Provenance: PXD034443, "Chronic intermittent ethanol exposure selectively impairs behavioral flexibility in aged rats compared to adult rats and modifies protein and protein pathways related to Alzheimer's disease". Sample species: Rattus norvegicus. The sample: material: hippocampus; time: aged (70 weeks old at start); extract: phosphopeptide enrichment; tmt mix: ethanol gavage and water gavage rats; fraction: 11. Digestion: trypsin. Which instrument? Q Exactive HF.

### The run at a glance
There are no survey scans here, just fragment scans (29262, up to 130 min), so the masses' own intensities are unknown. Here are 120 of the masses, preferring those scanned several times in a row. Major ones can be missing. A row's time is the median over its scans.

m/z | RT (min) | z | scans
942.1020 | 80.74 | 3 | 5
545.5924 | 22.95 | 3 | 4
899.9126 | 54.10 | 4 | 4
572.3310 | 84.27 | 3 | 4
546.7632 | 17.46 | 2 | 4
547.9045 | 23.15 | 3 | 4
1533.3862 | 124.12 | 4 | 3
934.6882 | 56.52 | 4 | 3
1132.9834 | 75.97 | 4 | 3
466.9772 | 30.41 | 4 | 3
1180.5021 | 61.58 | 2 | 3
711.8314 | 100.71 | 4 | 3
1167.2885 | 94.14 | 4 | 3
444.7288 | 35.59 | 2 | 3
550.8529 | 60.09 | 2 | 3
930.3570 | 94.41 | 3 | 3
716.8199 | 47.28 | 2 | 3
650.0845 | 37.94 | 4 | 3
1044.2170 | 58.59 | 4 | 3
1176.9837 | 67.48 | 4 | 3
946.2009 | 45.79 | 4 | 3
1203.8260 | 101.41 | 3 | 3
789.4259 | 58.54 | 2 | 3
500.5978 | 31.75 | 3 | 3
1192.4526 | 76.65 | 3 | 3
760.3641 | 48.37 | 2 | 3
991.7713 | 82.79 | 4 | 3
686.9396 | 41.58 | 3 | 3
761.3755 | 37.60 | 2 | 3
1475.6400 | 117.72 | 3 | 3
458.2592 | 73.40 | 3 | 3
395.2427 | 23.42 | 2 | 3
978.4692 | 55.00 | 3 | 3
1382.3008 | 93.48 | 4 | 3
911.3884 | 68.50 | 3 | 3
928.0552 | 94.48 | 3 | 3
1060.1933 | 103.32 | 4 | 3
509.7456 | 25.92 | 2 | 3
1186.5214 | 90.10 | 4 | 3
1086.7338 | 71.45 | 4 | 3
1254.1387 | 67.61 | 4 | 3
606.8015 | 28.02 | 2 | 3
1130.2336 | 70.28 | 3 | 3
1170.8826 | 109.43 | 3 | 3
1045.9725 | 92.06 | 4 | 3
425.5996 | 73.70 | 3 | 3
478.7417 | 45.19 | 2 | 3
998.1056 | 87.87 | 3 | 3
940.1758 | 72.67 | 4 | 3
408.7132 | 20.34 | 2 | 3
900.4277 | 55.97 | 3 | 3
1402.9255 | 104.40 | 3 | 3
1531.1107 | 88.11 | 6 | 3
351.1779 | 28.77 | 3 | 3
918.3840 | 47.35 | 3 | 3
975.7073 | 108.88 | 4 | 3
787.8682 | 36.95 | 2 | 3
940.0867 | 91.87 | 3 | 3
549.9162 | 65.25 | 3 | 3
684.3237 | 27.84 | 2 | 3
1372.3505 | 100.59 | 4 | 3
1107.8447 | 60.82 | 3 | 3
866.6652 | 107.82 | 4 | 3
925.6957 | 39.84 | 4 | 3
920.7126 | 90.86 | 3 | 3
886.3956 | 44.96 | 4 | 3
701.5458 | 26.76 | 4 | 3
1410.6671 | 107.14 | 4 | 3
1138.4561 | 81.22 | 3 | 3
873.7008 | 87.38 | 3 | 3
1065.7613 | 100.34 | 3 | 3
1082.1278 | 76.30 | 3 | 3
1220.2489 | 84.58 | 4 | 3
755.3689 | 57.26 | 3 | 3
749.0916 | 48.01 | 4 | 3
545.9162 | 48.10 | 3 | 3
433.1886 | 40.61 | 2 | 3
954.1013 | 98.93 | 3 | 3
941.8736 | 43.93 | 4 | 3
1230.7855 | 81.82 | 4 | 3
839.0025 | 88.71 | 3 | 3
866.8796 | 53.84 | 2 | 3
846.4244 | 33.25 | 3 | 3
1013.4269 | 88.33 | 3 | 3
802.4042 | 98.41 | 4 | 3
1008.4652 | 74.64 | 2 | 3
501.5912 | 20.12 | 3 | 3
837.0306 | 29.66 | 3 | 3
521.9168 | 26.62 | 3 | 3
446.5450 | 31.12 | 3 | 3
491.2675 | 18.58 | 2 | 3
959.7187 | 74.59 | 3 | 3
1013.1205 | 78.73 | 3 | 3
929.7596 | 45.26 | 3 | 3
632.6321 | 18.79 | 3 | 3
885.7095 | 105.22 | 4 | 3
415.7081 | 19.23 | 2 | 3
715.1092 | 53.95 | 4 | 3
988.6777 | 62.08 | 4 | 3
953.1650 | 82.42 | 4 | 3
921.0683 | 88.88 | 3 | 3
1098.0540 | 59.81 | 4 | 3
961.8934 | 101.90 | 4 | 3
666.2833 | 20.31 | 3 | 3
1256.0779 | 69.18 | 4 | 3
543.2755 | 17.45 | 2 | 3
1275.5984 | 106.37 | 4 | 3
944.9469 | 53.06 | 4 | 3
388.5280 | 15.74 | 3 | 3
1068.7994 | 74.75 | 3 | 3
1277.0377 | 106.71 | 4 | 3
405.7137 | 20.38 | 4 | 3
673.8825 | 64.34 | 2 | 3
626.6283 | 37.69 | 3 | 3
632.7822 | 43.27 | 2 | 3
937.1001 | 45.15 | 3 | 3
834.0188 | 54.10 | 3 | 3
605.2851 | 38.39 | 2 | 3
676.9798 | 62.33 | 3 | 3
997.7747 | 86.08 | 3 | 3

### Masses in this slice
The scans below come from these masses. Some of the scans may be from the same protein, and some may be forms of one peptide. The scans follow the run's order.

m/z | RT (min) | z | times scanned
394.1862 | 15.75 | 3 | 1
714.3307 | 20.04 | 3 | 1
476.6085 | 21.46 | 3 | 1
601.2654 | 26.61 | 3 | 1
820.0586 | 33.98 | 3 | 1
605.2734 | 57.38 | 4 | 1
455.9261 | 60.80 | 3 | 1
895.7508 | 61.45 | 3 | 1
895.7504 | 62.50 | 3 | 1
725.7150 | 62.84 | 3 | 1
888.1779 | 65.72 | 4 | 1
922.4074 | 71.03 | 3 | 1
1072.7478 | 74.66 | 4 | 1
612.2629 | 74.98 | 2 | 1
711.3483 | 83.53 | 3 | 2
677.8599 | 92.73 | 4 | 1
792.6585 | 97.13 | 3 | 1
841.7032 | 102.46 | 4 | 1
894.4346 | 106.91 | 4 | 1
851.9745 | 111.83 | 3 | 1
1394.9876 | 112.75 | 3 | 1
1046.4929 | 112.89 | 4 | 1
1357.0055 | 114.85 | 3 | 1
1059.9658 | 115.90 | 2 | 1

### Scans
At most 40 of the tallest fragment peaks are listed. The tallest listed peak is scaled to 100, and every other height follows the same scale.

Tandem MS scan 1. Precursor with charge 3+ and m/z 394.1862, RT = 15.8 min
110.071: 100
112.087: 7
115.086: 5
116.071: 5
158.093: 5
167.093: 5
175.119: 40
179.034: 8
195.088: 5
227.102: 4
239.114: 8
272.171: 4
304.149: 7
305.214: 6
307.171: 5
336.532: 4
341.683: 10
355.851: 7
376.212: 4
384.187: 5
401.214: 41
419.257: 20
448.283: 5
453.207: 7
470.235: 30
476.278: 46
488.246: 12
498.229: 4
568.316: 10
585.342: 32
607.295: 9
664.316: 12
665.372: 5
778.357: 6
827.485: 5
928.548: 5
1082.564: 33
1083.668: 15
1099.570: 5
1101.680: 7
Peak assignments:
  110.071 imm. H
  112.087 imm. R-NH3
  158.093 y1-NH3
  167.093 int GH-CO
  175.119 y1
  195.088 int GH
  227.102 int PE
  304.149 y5-H3PO4²⁺
  305.214 intact tag
  307.171 b3²⁺
  341.683 b4-H3PO4²⁺
  384.187 y3-NH3
  401.214 y3
  419.257 b1
  448.283 a2
  470.235 y4-H3PO4
  476.278 b2
  585.342 a3
  607.295 y5-H3PO4
  664.316 y6-H3PO4
Call: [+304.2071]-NGHS[+79.9663]PER
Match confidence: 0.99
Could also be: none
Protein: Golgin subfamily A member 2 (Golga2, Q62839)

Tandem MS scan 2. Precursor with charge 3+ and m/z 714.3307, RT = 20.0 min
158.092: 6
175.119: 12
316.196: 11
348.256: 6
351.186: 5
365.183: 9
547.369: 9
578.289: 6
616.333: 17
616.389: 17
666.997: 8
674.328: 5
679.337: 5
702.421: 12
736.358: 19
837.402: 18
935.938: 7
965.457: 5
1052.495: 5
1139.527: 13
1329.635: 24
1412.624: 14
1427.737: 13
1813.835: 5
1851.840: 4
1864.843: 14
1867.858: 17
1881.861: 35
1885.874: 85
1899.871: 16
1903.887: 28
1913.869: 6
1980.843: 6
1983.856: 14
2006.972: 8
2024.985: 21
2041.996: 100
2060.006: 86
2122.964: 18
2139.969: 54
Peak assignments:
  158.092 y1-NH3
  175.119 y1
  316.196 b3-H3PO4²⁺
  365.183 b3²⁺
  578.289 y6
  679.337 y7
  736.358 y8
  837.402 y9
  965.457 y10
  1052.495 y11
  1139.527 y12
  1412.624 y15
Call: [+304.2071]-S[+79.9663]RTGSESSQTGTSATSGR
Match confidence: 0.70
Could also be: [+304.2071]-SRT[+79.9663]GSESSQTGTSATSGR (0.25)
Same sequence; the site is what is uncertain.
Protein: Eukaryotic translation initiation factor 4B (Eif4b, Q5RKG9)

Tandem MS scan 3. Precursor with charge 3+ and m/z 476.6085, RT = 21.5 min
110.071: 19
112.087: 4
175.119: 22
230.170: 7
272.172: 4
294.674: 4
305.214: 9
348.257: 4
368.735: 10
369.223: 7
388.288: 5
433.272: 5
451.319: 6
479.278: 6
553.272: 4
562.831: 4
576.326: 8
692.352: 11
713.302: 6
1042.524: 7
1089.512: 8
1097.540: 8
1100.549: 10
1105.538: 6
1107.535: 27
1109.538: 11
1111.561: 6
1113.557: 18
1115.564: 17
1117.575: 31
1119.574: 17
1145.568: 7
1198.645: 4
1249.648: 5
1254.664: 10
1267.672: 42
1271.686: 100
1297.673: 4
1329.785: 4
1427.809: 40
Peak assignments:
  112.087 imm. R-NH3
  175.119 y1
  305.214 intact tag
  368.735 y3²⁺
  433.272 b2
  562.831 b6²⁺
  692.352 b5
  1427.809 parent
Call: [+304.2071]-GASGDK[+304.2071]ER
Match confidence: 0.90
Could also be: none
Protein: Cystathionine beta-synthase (Cbs, P32232)

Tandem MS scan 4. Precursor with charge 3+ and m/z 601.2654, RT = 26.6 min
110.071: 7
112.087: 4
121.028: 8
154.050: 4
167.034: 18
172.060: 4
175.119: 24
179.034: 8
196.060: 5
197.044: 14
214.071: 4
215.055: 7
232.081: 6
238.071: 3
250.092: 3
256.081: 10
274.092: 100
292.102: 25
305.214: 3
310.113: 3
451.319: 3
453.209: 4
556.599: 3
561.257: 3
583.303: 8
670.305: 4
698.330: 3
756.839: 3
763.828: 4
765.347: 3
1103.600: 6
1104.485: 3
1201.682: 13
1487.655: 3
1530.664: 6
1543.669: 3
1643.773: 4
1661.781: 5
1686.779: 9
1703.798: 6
Peak assignments:
  112.087 imm. R-NH3
  175.119 y1
  305.214 intact tag
  453.209 y3
  561.257 y9-H3PO4²⁺
  583.303 b2
  698.330 b3
  765.347 b10-H3PO4²⁺
Call: [+304.2071]-YDDRGS[+79.9663]RDYDR
Match confidence: 0.90
Could also be: none
Protein: Eukaryotic translation initiation factor 4B (Eif4b, Q5RKG9)

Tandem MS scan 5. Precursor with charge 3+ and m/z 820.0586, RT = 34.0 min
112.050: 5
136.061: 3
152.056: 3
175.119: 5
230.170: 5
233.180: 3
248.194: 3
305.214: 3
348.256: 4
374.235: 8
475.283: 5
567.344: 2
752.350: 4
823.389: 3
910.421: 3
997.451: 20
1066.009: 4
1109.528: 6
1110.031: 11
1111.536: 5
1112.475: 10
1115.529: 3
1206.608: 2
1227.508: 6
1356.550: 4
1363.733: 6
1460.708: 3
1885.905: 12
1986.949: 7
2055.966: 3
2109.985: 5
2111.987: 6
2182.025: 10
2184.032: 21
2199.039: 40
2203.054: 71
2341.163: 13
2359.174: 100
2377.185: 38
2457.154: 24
Peak assignments:
  175.119 y1
  305.214 intact tag
  475.283 b2-H3PO4
  567.344 b5-H3PO4²⁺
  752.350 y7
  823.389 y8
  910.421 y9
  997.451 y10
  1112.475 y11
  1227.508 y12
  1356.550 y13
  1363.733 b7-H3PO4
  1885.905 y15
  1986.949 y16
  2109.985 b14
Call: [+304.2071]-S[+79.9663]TPK[+304.2071]EDDSSASTSQSSR
Match confidence: 0.85
Could also be: [+304.2071]-ST[+79.9663]PK[+304.2071]EDDSSASTSQSSR (0.15)
Same sequence; the site is what is uncertain.
Protein: Eukaryotic translation initiation factor 4B (Eif4b, Q5RKG9)

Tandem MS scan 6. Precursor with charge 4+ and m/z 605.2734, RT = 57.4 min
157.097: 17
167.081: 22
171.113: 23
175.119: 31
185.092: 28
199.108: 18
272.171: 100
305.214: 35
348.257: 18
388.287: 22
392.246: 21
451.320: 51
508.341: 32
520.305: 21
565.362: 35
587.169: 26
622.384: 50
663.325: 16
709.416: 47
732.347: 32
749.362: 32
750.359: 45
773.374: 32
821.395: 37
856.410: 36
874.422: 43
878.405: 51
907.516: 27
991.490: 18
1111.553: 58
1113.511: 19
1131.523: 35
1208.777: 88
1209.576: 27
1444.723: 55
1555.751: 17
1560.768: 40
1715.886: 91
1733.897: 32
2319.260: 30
Peak assignments:
  305.214 intact tag
  392.246 b1
  451.320 y1
  508.341 y2
  520.305 b2
  565.362 y3
  622.384 y4
  709.416 y5
  907.516 y7
Call: [+304.2071]-SQS[+79.9663]SDTEQPS[+79.9663]PTSGGGK[+304.2071]
Match confidence: 0.25
Could also be: [+304.2071]-SQS[+79.9663]S[+79.9663]DTEQPSPTSGGGK[+304.2071] (0.25); [+304.2071]-SQSS[+79.9663]DTEQPS[+79.9663]PTSGGGK[+304.2071] (0.20); [+304.2071]-SQS[+79.9663]SDT[+79.9663]EQPSPTSGGGK[+304.2071] (0.10)
Same sequence; the site is what is uncertain.
Protein: Eukaryotic translation initiation factor 4B (Eif4b, Q5RKG9), if the peptide is right

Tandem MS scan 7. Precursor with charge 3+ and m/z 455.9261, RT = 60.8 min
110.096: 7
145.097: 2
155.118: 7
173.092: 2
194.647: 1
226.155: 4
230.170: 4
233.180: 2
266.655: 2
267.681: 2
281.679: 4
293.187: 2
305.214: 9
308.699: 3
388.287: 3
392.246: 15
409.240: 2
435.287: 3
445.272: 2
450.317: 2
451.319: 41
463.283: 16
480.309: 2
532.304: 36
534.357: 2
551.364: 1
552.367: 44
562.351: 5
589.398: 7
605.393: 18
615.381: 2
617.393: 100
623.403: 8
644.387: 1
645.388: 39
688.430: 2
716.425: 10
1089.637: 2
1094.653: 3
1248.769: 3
Peak assignments:
  145.097 int AT-CO
  173.092 int AT
  267.681 y2-H2O²⁺
  305.214 intact tag
  392.246 b1
  435.287 a2
  445.272 b2-H2O
  451.319 y1
  463.283 b2
  532.304 b3-H3PO4
  534.357 y2-H2O
  552.367 y2
  605.393 y3-H2O
  623.403 y3
  645.388 b4-H3PO4
  716.425 b5-H3PO4
Call: [+304.2071]-SAS[+79.9663]LATK[+304.2071]
Match confidence: 0.99
Could also be: none
Protein: Golgin A7 family, member B (Golga7b, A0ABK0LAJ0)

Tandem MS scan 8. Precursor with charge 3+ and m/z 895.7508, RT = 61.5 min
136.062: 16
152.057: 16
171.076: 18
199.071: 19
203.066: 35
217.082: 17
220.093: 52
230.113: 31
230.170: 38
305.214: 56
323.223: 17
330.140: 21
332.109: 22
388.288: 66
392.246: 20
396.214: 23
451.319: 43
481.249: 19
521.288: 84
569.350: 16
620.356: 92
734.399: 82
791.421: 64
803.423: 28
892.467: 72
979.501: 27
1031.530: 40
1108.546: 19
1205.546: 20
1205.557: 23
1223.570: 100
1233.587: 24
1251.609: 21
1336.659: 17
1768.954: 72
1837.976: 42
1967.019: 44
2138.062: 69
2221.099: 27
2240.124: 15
Peak assignments:
  199.071 int SE-H2O
  203.066 y2-NH3
  217.082 int SE
  220.093 y2
  230.113 int TQ
  305.214 intact tag
  330.140 y3-H2O
  332.109 int SED
  392.246 b1
  521.288 b2
  620.356 b3
  734.399 b4
  791.421 b5
  892.467 b6
  979.501 b7
  1108.546 b8
  1205.557 b9-H2O
  1223.570 b9
  1233.587 b17²⁺
  1251.609 y9-H3PO4
  1336.659 b10
  1768.954 b11
  1837.976 b12-H3PO4
  1967.019 b13-H3PO4
  2240.124 b16-H3PO4
Call: [+304.2071]-SEVNGTSEDIK[+304.2071]S[+79.9663]EGDTQSN
Match confidence: 0.75
Could also be: [+304.2071]-SEVNGTSEDIK[+304.2071]SEGDT[+79.9663]QSN (0.25)
Same sequence; the site is what is uncertain.
Protein: Luc7-like protein (A0ABK0LUQ5)

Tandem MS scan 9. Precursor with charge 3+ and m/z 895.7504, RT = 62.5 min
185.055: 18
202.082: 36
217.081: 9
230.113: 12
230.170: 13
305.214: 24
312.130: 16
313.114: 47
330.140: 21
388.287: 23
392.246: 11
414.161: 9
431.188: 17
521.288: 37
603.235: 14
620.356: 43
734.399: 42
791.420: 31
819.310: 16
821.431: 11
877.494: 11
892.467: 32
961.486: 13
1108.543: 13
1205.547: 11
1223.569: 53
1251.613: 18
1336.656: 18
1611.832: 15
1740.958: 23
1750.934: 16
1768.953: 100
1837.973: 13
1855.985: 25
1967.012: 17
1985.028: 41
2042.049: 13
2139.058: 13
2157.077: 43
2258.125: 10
Peak assignments:
  202.082 y2-H3PO4
  217.081 int SE
  230.113 int TQ
  305.214 intact tag
  330.140 y3-H3PO4
  392.246 b1
  431.188 y4-H3PO4
  521.288 b2
  603.235 y6-H3PO4
  620.356 b3
  734.399 b4
  791.420 b5
  819.310 y8-H3PO4
  892.467 b6
  961.486 b7-H2O
  1108.543 b8
  1223.569 b9
  1251.613 y9-H3PO4
  1336.656 b10
  1740.958 a11
  1750.934 b11-H2O
  1768.953 b11
  1837.973 b12-H2O
  1855.985 b12
  1967.012 b13-H2O
  1985.028 b13
  2042.049 b14
  2139.058 b15-H2O
  2157.077 b15
  2258.125 b16
Call: [+304.2071]-SEVNGTSEDIK[+304.2071]SEGDTQS[+79.9663]N
Match confidence: 0.99
Could also be: none
Protein: Luc7-like protein (A0ABK0LUQ5)

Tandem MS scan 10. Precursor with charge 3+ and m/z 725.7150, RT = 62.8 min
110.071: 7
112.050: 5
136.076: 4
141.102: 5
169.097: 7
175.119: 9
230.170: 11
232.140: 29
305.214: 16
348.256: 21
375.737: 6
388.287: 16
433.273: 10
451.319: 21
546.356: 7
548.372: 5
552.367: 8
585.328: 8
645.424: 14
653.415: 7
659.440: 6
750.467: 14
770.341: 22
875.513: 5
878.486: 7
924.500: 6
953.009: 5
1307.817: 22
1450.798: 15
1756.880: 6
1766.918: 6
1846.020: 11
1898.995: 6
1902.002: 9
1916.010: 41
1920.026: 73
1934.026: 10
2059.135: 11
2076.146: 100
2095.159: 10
Peak assignments:
  175.119 y1
  232.140 y2
  305.214 intact tag
  433.273 b1
  546.356 b2
  659.440 b3
  770.341 y7-H3PO4
  875.513 b5
  1307.817 b6
  1846.020 b11-H3PO4
Call: [+304.2071]-QLISEK[+304.2071]PS[+79.9663]QEDGR
Match confidence: 0.99
Could also be: none
Protein: Guided entry of tail-anchored proteins factor CAMLG (Camlg, Q6DGG9)

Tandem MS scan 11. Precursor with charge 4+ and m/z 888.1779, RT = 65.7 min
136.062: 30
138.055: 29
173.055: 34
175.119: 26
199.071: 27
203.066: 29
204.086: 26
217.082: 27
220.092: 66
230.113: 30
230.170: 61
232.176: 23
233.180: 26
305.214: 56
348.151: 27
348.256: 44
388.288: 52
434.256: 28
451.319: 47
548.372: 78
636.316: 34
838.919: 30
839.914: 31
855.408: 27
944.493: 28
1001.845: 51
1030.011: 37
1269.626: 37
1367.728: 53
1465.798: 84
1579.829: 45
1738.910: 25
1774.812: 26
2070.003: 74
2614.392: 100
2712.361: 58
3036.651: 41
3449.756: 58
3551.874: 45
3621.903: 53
Peak assignments:
  203.066 y2-NH3
  220.092 y2
  305.214 intact tag
  348.151 y3
  434.256 b1
  636.316 b3
  839.914 b9²⁺
  1269.626 y9
  1367.728 b7-H3PO4
  1738.910 b11-H3PO4
  2070.003 b14-H3PO4
Call: [+304.2071]-ESDTK[+304.2071]S[+79.9663]EVNGTSEDIK[+304.2071]SEGDTQSN
Match confidence: 0.45
Could also be: [+304.2071]-ESDT[+79.9663]K[+304.2071]SEVNGTSEDIK[+304.2071]SEGDTQSN (0.30); [+304.2071]-ES[+79.9663]DTK[+304.2071]SEVNGTSEDIK[+304.2071]SEGDTQSN (0.05)
Same sequence; the site is what is uncertain.
Protein: Luc7-like protein (A0ABK0LUQ5), if the peptide is right

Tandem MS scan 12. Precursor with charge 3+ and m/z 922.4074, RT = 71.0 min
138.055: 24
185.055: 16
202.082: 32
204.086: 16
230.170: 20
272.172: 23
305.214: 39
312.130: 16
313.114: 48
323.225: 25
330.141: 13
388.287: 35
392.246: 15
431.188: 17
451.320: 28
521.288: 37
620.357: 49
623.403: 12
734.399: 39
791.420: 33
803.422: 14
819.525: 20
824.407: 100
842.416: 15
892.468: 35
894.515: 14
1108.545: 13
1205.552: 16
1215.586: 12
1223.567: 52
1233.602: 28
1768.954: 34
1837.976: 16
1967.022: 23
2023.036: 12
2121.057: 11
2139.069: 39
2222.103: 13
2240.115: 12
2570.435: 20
Compared with scan 9, the neutral mass is about 79.97 Da heavier. The peaks in common include that scan's b2, b3, b4, b5, b6, b8, b9 and b11.
Peak assignments:
  202.082 y2-H3PO4
  305.214 intact tag
  330.141 y3-H3PO4
  392.246 b1
  431.188 y4-H3PO4
  521.288 b2
  620.357 b3
  734.399 b4
  791.420 b5
  892.468 b6
  1108.545 b8
  1205.552 b9-H2O
  1223.567 b9
  1768.954 b11
  1837.976 b12-H3PO4
  1967.022 b13-H3PO4
  2139.069 b15-H3PO4
  2240.115 b16-H3PO4
Call: [+304.2071]-SEVNGTSEDIK[+304.2071]S[+79.9663]EGDTQS[+79.9663]N
Match confidence: 0.95
Could also be: none
Protein: Luc7-like protein (A0ABK0LUQ5)

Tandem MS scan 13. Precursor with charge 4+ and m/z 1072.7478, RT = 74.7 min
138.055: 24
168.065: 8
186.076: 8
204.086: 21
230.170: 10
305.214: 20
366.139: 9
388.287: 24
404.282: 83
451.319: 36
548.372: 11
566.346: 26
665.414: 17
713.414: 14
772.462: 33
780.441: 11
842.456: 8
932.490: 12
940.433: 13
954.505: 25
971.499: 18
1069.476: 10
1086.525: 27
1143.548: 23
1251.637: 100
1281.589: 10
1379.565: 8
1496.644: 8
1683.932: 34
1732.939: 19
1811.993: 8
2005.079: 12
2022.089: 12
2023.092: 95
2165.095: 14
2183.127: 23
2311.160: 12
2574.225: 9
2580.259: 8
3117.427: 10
Peak assignments:
  305.214 intact tag
  404.282 b1
  451.319 y1
  566.346 y2
  665.414 y3
  713.414 b4-H3PO4
  772.462 int PNQK[+304.2071]
  780.441 y4
  842.456 b5-H3PO4
  940.433 b5
  954.505 y6
  971.499 b6-H3PO4
  1069.476 b6
  1086.525 b7-H3PO4
  1143.548 b8-H3PO4
  1251.637 y9
  1496.644 b11-H2O
  1683.932 y10
  1811.993 y11
  2005.079 y13-H2O
  2023.092 y13
  2165.095 y14-H2O
  2183.127 y14
  2574.225 y17
Call: [+304.2071]-VPT[+79.9663]EEEDGSSVEADM[+15.9949]EC[+57.0215]PNQK[+304.2071]PAESSDVDK[+304.2071]
Match confidence: 0.99
Could also be: none
Protein: Heat shock protein 105 kDa (Hsph1, Q66HA8)

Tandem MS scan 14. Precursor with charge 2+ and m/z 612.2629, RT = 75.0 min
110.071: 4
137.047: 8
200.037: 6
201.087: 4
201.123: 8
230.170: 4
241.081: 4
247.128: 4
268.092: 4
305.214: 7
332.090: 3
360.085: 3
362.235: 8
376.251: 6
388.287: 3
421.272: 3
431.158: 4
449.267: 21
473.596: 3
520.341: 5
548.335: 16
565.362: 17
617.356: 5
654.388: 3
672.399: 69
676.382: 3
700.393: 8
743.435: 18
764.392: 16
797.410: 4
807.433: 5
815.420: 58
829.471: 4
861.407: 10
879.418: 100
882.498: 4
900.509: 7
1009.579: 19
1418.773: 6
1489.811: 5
Peak assignments:
  247.128 y2
  305.214 intact tag
  362.235 b1
  421.272 a2
  449.267 b2
  520.341 a3
  548.335 b3
  617.356 b4-H3PO4
  764.392 b5-H3PO4
  879.418 b6-H3PO4
Call: [+304.2071]-GSVS[+79.9663]M[+15.9949]DLD
Match confidence: 0.99
Could also be: none
Protein: Heat shock protein 105 kDa (Hsph1, Q66HA8)

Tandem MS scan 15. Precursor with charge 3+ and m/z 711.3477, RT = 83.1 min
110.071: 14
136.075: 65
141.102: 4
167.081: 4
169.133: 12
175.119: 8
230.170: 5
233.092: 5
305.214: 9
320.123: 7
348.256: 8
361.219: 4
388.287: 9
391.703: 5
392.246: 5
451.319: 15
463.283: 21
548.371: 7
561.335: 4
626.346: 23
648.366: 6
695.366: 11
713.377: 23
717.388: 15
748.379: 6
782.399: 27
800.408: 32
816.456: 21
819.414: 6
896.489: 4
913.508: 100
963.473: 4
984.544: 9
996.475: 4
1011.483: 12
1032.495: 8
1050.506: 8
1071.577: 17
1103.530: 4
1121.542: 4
Peak assignments:
  136.075 imm. Y
  175.119 y1
  305.214 intact tag
  361.219 y3
  392.246 b1
  463.283 b2
  561.335 y5
  626.346 b3
  648.366 y6
  695.366 b4-H2O
  713.377 b4
  717.388 y7-H3PO4
  782.399 b5-H2O
  800.408 b5
  816.456 y8-H3PO4
  913.508 y9-H3PO4
  963.473 b6
  984.544 y10-H3PO4
  1011.483 y9
  1032.495 b7-H2O
  1050.506 b7
  1071.577 y11-H3PO4
  1103.530 b8-H2O
  1121.542 b8
Call: [+304.2071]-SAYSSYSAPVS[+79.9663]SSLSVR
Match confidence: 0.90
Could also be: [+304.2071]-SAYSSYSAPVSS[+79.9663]SLSVR (0.05)
Same sequence; the site is what is uncertain.
Protein: Neurofilament light polypeptide (Nefl, P19527)

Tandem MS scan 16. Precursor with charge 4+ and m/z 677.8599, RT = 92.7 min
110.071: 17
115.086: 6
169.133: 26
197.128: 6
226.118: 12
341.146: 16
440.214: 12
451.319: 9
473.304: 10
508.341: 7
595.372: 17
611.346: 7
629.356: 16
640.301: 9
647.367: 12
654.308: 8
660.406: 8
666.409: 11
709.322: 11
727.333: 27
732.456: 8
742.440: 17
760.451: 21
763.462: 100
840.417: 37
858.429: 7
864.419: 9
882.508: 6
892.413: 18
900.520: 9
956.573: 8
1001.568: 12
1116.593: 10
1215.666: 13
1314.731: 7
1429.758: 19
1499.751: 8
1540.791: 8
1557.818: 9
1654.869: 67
Peak assignments:
  110.071 imm. H
  169.133 int PV-CO
  197.128 int PV
  226.118 int PQ
  341.146 int PQD
  440.214 int VPQD
  451.319 y1
  473.304 b2-H3PO4
  508.341 y2
  595.372 y3
  640.301 b3-H2O
  647.367 b4-H3PO4
  654.308 int PQDVVD
  666.409 y4
  727.333 b4-H2O
  760.451 b5-H3PO4
  763.462 y5
  840.417 b5-H2O
  858.429 b5
  882.508 y6-H2O
  900.520 y6
  956.573 b7-H3PO4
  1001.568 y7
  1116.593 y8
  1215.666 y9
  1314.731 y10
  1429.758 y11
  1540.791 y12-NH3
  1557.818 y12
  1654.869 y13
Call: [+304.2071]-S[+79.9663]VSSIPVPQDVVDTHPASGK[+304.2071]
Match confidence: 0.95
Could also be: none
Protein: Autophagy-related protein 16-1 (Atg16l1, A0A0G2K9U6)

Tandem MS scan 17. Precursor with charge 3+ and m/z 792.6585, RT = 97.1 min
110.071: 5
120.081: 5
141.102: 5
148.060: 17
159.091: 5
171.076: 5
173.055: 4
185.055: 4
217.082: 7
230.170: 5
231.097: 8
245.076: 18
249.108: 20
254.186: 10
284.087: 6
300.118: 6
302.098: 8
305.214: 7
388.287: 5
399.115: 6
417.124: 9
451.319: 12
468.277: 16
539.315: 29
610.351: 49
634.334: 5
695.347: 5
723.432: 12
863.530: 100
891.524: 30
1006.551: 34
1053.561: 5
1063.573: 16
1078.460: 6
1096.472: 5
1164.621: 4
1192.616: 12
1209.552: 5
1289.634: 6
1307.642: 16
Peak assignments:
  148.060 y1
  173.055 int DG
  217.082 int ED-CO
  231.097 y2-H2O
  245.076 int ED
  249.108 y2
  284.087 int DGE-H2O
  302.098 int DGE
  305.214 intact tag
  417.124 int DGED
  468.277 b1
  539.315 b2
  610.351 b3
  723.432 b4
  863.530 a6
  891.524 b6
  1006.551 b7
  1063.573 b8
  1164.621 a9
  1192.616 b9
  1289.634 b10-H2O
  1307.642 b10
Call: [+304.2071]-YAALS[-18.0106]VDGEDEDEGDDC[+57.0215]TE
Match confidence: 0.85
Could also be: none
Protein: Eukaryotic translation initiation factor 4B (Eif4b, Q5RKG9)

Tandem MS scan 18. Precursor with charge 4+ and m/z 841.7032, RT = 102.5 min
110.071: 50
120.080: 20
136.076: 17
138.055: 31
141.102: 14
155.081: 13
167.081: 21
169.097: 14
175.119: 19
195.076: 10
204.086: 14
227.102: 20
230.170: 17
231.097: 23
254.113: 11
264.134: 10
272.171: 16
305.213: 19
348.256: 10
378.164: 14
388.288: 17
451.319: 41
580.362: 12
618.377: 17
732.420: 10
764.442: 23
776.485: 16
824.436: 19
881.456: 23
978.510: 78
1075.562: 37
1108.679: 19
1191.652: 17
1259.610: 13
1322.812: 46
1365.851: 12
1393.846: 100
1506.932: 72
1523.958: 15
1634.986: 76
Peak assignments:
  141.102 int AP-CO
  155.081 int PG
  169.097 int AP
  175.119 y1
  272.171 y2
  305.213 intact tag
  824.436 y7
  881.456 y8
  978.510 y9
  1075.562 y10
  1108.679 b8
  1259.610 y12-H3PO4
  1322.812 b10
  1365.851 a11
  1393.846 b11
  1506.932 b12
  1634.986 b13
Call: [+304.2071]-TAPRPPLALTALQISTADS[+79.9663]PPGPAQQQPR
Match confidence: 0.85
Could also be: none
Protein: Golgin A7 family, member B (Golga7b, A0ABK0LAJ0)

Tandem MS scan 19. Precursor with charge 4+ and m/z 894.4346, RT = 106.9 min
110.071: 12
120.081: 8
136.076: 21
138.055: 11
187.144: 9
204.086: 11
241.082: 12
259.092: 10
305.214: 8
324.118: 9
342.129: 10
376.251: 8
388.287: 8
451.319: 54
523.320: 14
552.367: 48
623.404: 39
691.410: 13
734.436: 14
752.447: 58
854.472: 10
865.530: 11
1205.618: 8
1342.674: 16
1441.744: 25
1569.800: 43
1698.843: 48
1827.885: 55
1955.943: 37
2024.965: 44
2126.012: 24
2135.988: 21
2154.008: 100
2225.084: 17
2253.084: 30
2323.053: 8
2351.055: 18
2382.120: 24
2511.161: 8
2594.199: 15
Peak assignments:
  110.071 imm. H
  120.081 imm. F
  136.076 imm. Y
  241.082 int EE-H2O
  259.092 int EE
  305.214 intact tag
  376.251 b1
  451.319 y1
  523.320 b2
  552.367 y2
  623.404 y3
  691.410 b4
  734.436 y4-H2O
  752.447 y4
  854.472 b5
  865.530 y5
  1205.618 b8
  1342.674 b9
  1441.744 b10
  1569.800 b11
  1698.843 b12
  1827.885 b13
  1955.943 b14
  2024.965 b15-H3PO4
  2154.008 b16-H3PO4
  2253.084 b17-H3PO4
  2323.053 a17
  2351.055 b17
  2382.120 b18-H3PO4
  2511.161 b19-H3PO4
Call: [+304.2071]-AFPAYYTSHVQEEQS[+79.9663]EVEETIEATK[+304.2071]
Match confidence: 0.95
Could also be: none
Protein: Neurofilament light polypeptide (Nefl, P19527)

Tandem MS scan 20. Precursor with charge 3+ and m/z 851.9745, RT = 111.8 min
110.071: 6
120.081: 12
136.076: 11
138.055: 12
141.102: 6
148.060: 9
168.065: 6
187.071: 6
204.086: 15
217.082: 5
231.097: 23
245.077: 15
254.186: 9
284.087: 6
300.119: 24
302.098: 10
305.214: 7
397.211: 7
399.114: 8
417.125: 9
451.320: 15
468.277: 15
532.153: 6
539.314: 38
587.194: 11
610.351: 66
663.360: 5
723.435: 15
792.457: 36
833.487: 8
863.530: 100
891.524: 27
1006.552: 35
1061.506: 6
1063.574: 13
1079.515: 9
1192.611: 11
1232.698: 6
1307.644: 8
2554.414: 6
Compared with scan 17, the neutral mass is about 177.95 Da heavier. The peaks in common include scan 17's b1, b2, b3, b4 and y1.
Peak assignments:
  136.076 imm. Y
  148.060 y1
  187.071 int GE
  217.082 int ED-CO
  231.097 y2-H3PO4
  245.077 int ED
  284.087 int DGE-H2O
  302.098 int DGE
  305.214 intact tag
  417.125 int DGED
  468.277 b1
  539.314 b2
  610.351 b3
  723.435 b4
  792.457 b5-H3PO4
  891.524 b6-H3PO4
  1006.552 b7-H3PO4
  1063.574 b8-H3PO4
  1192.611 b9-H3PO4
  1307.644 b10-H3PO4
Call: [+304.2071]-YAALS[+79.9663]VDGEDEDEGDDC[+57.0215]T[+79.9663]E
Match confidence: 0.99
Could also be: none
Protein: Eukaryotic translation initiation factor 4B (Eif4b, Q5RKG9)

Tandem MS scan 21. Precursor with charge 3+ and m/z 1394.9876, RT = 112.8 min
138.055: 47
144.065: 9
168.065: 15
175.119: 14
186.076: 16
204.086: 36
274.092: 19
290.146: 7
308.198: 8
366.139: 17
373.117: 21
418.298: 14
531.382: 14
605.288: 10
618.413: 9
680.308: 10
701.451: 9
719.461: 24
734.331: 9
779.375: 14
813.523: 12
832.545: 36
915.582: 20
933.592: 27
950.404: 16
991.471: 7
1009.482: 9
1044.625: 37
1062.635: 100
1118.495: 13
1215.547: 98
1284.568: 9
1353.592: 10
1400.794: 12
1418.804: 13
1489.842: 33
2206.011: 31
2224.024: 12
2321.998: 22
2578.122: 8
Peak assignments:
  175.119 y1
  290.146 y2
  308.198 int PPL
  373.117 int PC[+57.0215]D
  418.298 b1
  531.382 b2
  605.288 y5
  618.413 b3
  680.308 int PC[+57.0215]DPPL
  701.451 b4-H2O
  719.461 b4
  734.331 y6
  832.545 b5
  915.582 b6-H2O
  933.592 b6
  950.404 y8
  1044.625 b7-H2O
  1062.635 b7
  1118.495 y10
  1215.547 y11
  1284.568 y12-H3PO4
  1400.794 b11-H2O
  1418.804 b11
  1489.842 b12
  2224.024 y21-H3PO4
  2321.998 y21
Call: [+304.2071]-LLSTITEPTSAAPC[+57.0215]DPPLVEETSSS[+79.9663]PPASEESEVDR
Match confidence: 0.90
Could also be: none
Protein: Phosphatidylinositol 3,4,5-trisphosphate-dependent Rac exchanger 1 protein (Prex1, A0A8I6GLR6)

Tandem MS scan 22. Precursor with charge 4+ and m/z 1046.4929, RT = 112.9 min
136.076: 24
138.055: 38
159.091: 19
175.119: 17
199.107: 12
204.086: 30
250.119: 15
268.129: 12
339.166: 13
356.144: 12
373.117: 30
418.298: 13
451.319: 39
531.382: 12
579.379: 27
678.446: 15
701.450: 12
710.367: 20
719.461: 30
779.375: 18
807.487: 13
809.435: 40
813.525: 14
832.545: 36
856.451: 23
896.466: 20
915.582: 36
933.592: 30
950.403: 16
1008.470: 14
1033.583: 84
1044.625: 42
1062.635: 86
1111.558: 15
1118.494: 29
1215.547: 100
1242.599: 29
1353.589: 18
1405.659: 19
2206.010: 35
Peak assignments:
  175.119 y1
  199.107 int PT
  373.117 int PC[+57.0215]D
  418.298 b1
  531.382 b2
  701.450 b4-H2O
  719.461 b4
  832.545 b5
  915.582 b6-H2O
  933.592 b6
  950.403 y8
  1044.625 b7-H2O
  1062.635 b7
  1118.494 y10
  1215.547 y11
Call: [+304.2071]-LLSTITEPTSAAPC[+57.0215]DPPLVEETSSS[+79.9663]PPASEESEVDR
Match confidence: 0.40
Could also be: [+304.2071]-LLSTITEPTS[+79.9663]AAPC[+57.0215]DPPLVEETSSSPPASEESEVDR (0.15); [+304.2071]-LLSTITEPTSAAPC[+57.0215]DPPLVEETSS[+79.9663]SPPASEESEVDR (0.10); [+304.2071]-LLSTITEPTSAAPC[+57.0215]DPPLVEETS[+79.9663]SSPPASEESEVDR (0.10)
Same sequence; the site is what is uncertain.
Protein: Phosphatidylinositol 3,4,5-trisphosphate-dependent Rac exchanger 1 protein (Prex1, A0A8I6GLR6), if the peptide is right

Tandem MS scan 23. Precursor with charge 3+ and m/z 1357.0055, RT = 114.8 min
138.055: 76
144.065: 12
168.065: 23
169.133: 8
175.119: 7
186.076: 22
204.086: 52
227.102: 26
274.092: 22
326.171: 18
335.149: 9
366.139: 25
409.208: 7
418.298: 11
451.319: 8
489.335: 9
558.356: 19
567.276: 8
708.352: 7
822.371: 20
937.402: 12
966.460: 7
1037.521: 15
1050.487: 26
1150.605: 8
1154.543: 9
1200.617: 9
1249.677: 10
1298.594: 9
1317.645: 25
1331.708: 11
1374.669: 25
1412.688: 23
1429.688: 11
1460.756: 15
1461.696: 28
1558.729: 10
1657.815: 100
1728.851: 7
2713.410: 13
Peak assignments:
  175.119 y1
  227.102 int PE
  326.171 int PEV
  335.149 y2
  418.298 b1
  489.335 b2
  558.356 b3-H3PO4
  822.371 y7
  937.402 y8
  966.460 b7-H2O
  1050.487 y9
  1154.543 b9-H2O
  1298.594 b11-H2O
  1317.645 y12
  1331.708 b12-H3PO4
  1374.669 y13
  1429.688 b12
  1460.756 b13-H3PO4
  1461.696 y14
  1558.729 b13
  1728.851 y17
Call: [+304.2071]-LAS[+79.9663]PSGSTSSGLEVVAPEVTSAPVSGPGILDDSATIC[+57.0215]R
Match confidence: 0.85
Could also be: none
Protein: Transcription intermediary factor 1-beta (Trim28, O08629)

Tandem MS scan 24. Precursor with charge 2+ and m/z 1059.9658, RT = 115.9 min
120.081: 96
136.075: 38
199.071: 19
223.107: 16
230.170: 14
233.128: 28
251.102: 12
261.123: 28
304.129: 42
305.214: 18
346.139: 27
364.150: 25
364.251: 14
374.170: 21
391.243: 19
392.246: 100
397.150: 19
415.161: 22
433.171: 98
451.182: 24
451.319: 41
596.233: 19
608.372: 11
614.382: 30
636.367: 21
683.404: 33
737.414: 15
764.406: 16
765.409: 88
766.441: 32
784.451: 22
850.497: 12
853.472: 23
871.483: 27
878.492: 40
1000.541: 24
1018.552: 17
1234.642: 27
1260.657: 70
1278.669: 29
Peak assignments:
  120.081 imm. F
  136.075 imm. Y
  199.071 b2-H2O
  223.107 int SY-CO
  233.128 int PY-CO
  251.102 int SY
  261.123 int PY
  305.214 intact tag
  346.139 b3-H2O
  364.150 b3
  433.171 b4-H2O
  451.182 b4
  451.319 y1
  596.233 b5-H2O
  614.382 y2
  683.404 y3-H3PO4
  784.451 y4-H3PO4
  871.483 y5-H3PO4
  1018.552 y6-H3PO4
  1278.669 y8-H3PO4
Call: [+42.0106]-SSFSYEPYFSTS[+79.9663]YK[+304.2071]
Match confidence: 0.95
Could also be: none
Protein: Neurofilament light polypeptide (Nefl, P19527)

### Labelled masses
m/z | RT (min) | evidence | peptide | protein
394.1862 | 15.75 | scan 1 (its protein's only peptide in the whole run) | [+304.2071]-NGHS[+79.9663]PER | Golga2 (rests on one peptide)
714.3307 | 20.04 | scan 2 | [+304.2071]-S[+79.9663]RTGSESSQTGTSATSGR (site uncertain) | Eif4b
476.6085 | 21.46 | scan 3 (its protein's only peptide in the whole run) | [+304.2071]-GASGDK[+304.2071]ER | Cbs (rests on one peptide)
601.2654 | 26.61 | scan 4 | [+304.2071]-YDDRGS[+79.9663]RDYDR | Eif4b
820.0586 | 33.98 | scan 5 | [+304.2071]-S[+79.9663]TPK[+304.2071]EDDSSASTSQSSR (site uncertain) | Eif4b
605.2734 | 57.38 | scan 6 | [+304.2071]-SQS[+79.9663]SDTEQPS[+79.9663]PTSGGGK[+304.2071] (only a guess) | Eif4b, if the peptide is right
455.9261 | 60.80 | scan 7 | [+304.2071]-SAS[+79.9663]LATK[+304.2071] | Golga7b
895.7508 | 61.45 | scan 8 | [+304.2071]-SEVNGTSEDIK[+304.2071]S[+79.9663]EGDTQSN (site uncertain) | Luc7-like protein (A0ABK0LUQ5)
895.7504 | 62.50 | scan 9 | [+304.2071]-SEVNGTSEDIK[+304.2071]SEGDTQS[+79.9663]N | Luc7-like protein (A0ABK0LUQ5)
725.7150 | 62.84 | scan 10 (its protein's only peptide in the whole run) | [+304.2071]-QLISEK[+304.2071]PS[+79.9663]QEDGR | Camlg (rests on one peptide)
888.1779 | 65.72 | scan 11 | [+304.2071]-ESDTK[+304.2071]S[+79.9663]EVNGTSEDIK[+304.2071]SEGDTQSN (only a guess) | Luc7-like protein (A0ABK0LUQ5), if the peptide is right
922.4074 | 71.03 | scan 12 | [+304.2071]-SEVNGTSEDIK[+304.2071]S[+79.9663]EGDTQS[+79.9663]N | Luc7-like protein (A0ABK0LUQ5)
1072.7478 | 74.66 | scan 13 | [+304.2071]-VPT[+79.9663]EEEDGSSVEADM[+15.9949]EC[+57.0215]PNQK[+304.2071]PAESSDVDK[+304.2071] | Hsph1
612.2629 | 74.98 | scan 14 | [+304.2071]-GSVS[+79.9663]M[+15.9949]DLD | Hsph1
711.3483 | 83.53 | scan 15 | [+304.2071]-SAYSSYSAPVS[+79.9663]SSLSVR (site uncertain) | Nefl
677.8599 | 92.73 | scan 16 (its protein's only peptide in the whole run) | [+304.2071]-S[+79.9663]VSSIPVPQDVVDTHPASGK[+304.2071] | Atg16l1 (rests on one peptide)
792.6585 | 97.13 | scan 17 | [+304.2071]-YAALS[-18.0106]VDGEDEDEGDDC[+57.0215]TE | Eif4b
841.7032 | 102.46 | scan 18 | [+304.2071]-TAPRPPLALTALQISTADS[+79.9663]PPGPAQQQPR | Golga7b
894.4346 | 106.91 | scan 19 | [+304.2071]-AFPAYYTSHVQEEQS[+79.9663]EVEETIEATK[+304.2071] | Nefl
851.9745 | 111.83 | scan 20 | [+304.2071]-YAALS[+79.9663]VDGEDEDEGDDC[+57.0215]T[+79.9663]E | Eif4b
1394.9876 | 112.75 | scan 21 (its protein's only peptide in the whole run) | [+304.2071]-LLSTITEPTSAAPC[+57.0215]DPPLVEETSSS[+79.9663]PPASEESEVDR | Prex1 (rests on one peptide)
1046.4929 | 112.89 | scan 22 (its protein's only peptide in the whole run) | [+304.2071]-LLSTITEPTSAAPC[+57.0215]DPPLVEETSSS[+79.9663]PPASEESEVDR (only a guess) | Prex1, if the peptide is right (rests on one peptide)
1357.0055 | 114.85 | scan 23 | [+304.2071]-LAS[+79.9663]PSGSTSSGLEVVAPEVTSAPVSGPGILDDSATIC[+57.0215]R | Trim28
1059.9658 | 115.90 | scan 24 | [+42.0106]-SSFSYEPYFSTS[+79.9663]YK[+304.2071] | Nefl

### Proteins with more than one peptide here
- Scans 2, 4, 5, 17 and 20: 4 peptides of Eukaryotic translation initiation factor 4B (Eif4b, Q5RKG9). These scans cover residues 258-268, 340-356, 418-435 and 593-611 of its 611 residues. Scan 6 may belong here too.
- Scans 7 and 18: 2 peptides of Golgin A7 family, member B (Golga7b, A0ABK0LAJ0). These scans cover residues 139-167 and 188-194 of its 331 residues.
- Scans 13 and 14: 2 peptides of Heat shock protein 105 kDa (Hsph1, Q66HA8). These scans cover residues 501-530 and 851-858 of its 858 residues.
- Scans 15, 19 and 24: 3 peptides of Neurofilament light polypeptide (Nefl, P19527). These scans cover residues 2-15, 38-54 and 439-463 of its 542 residues.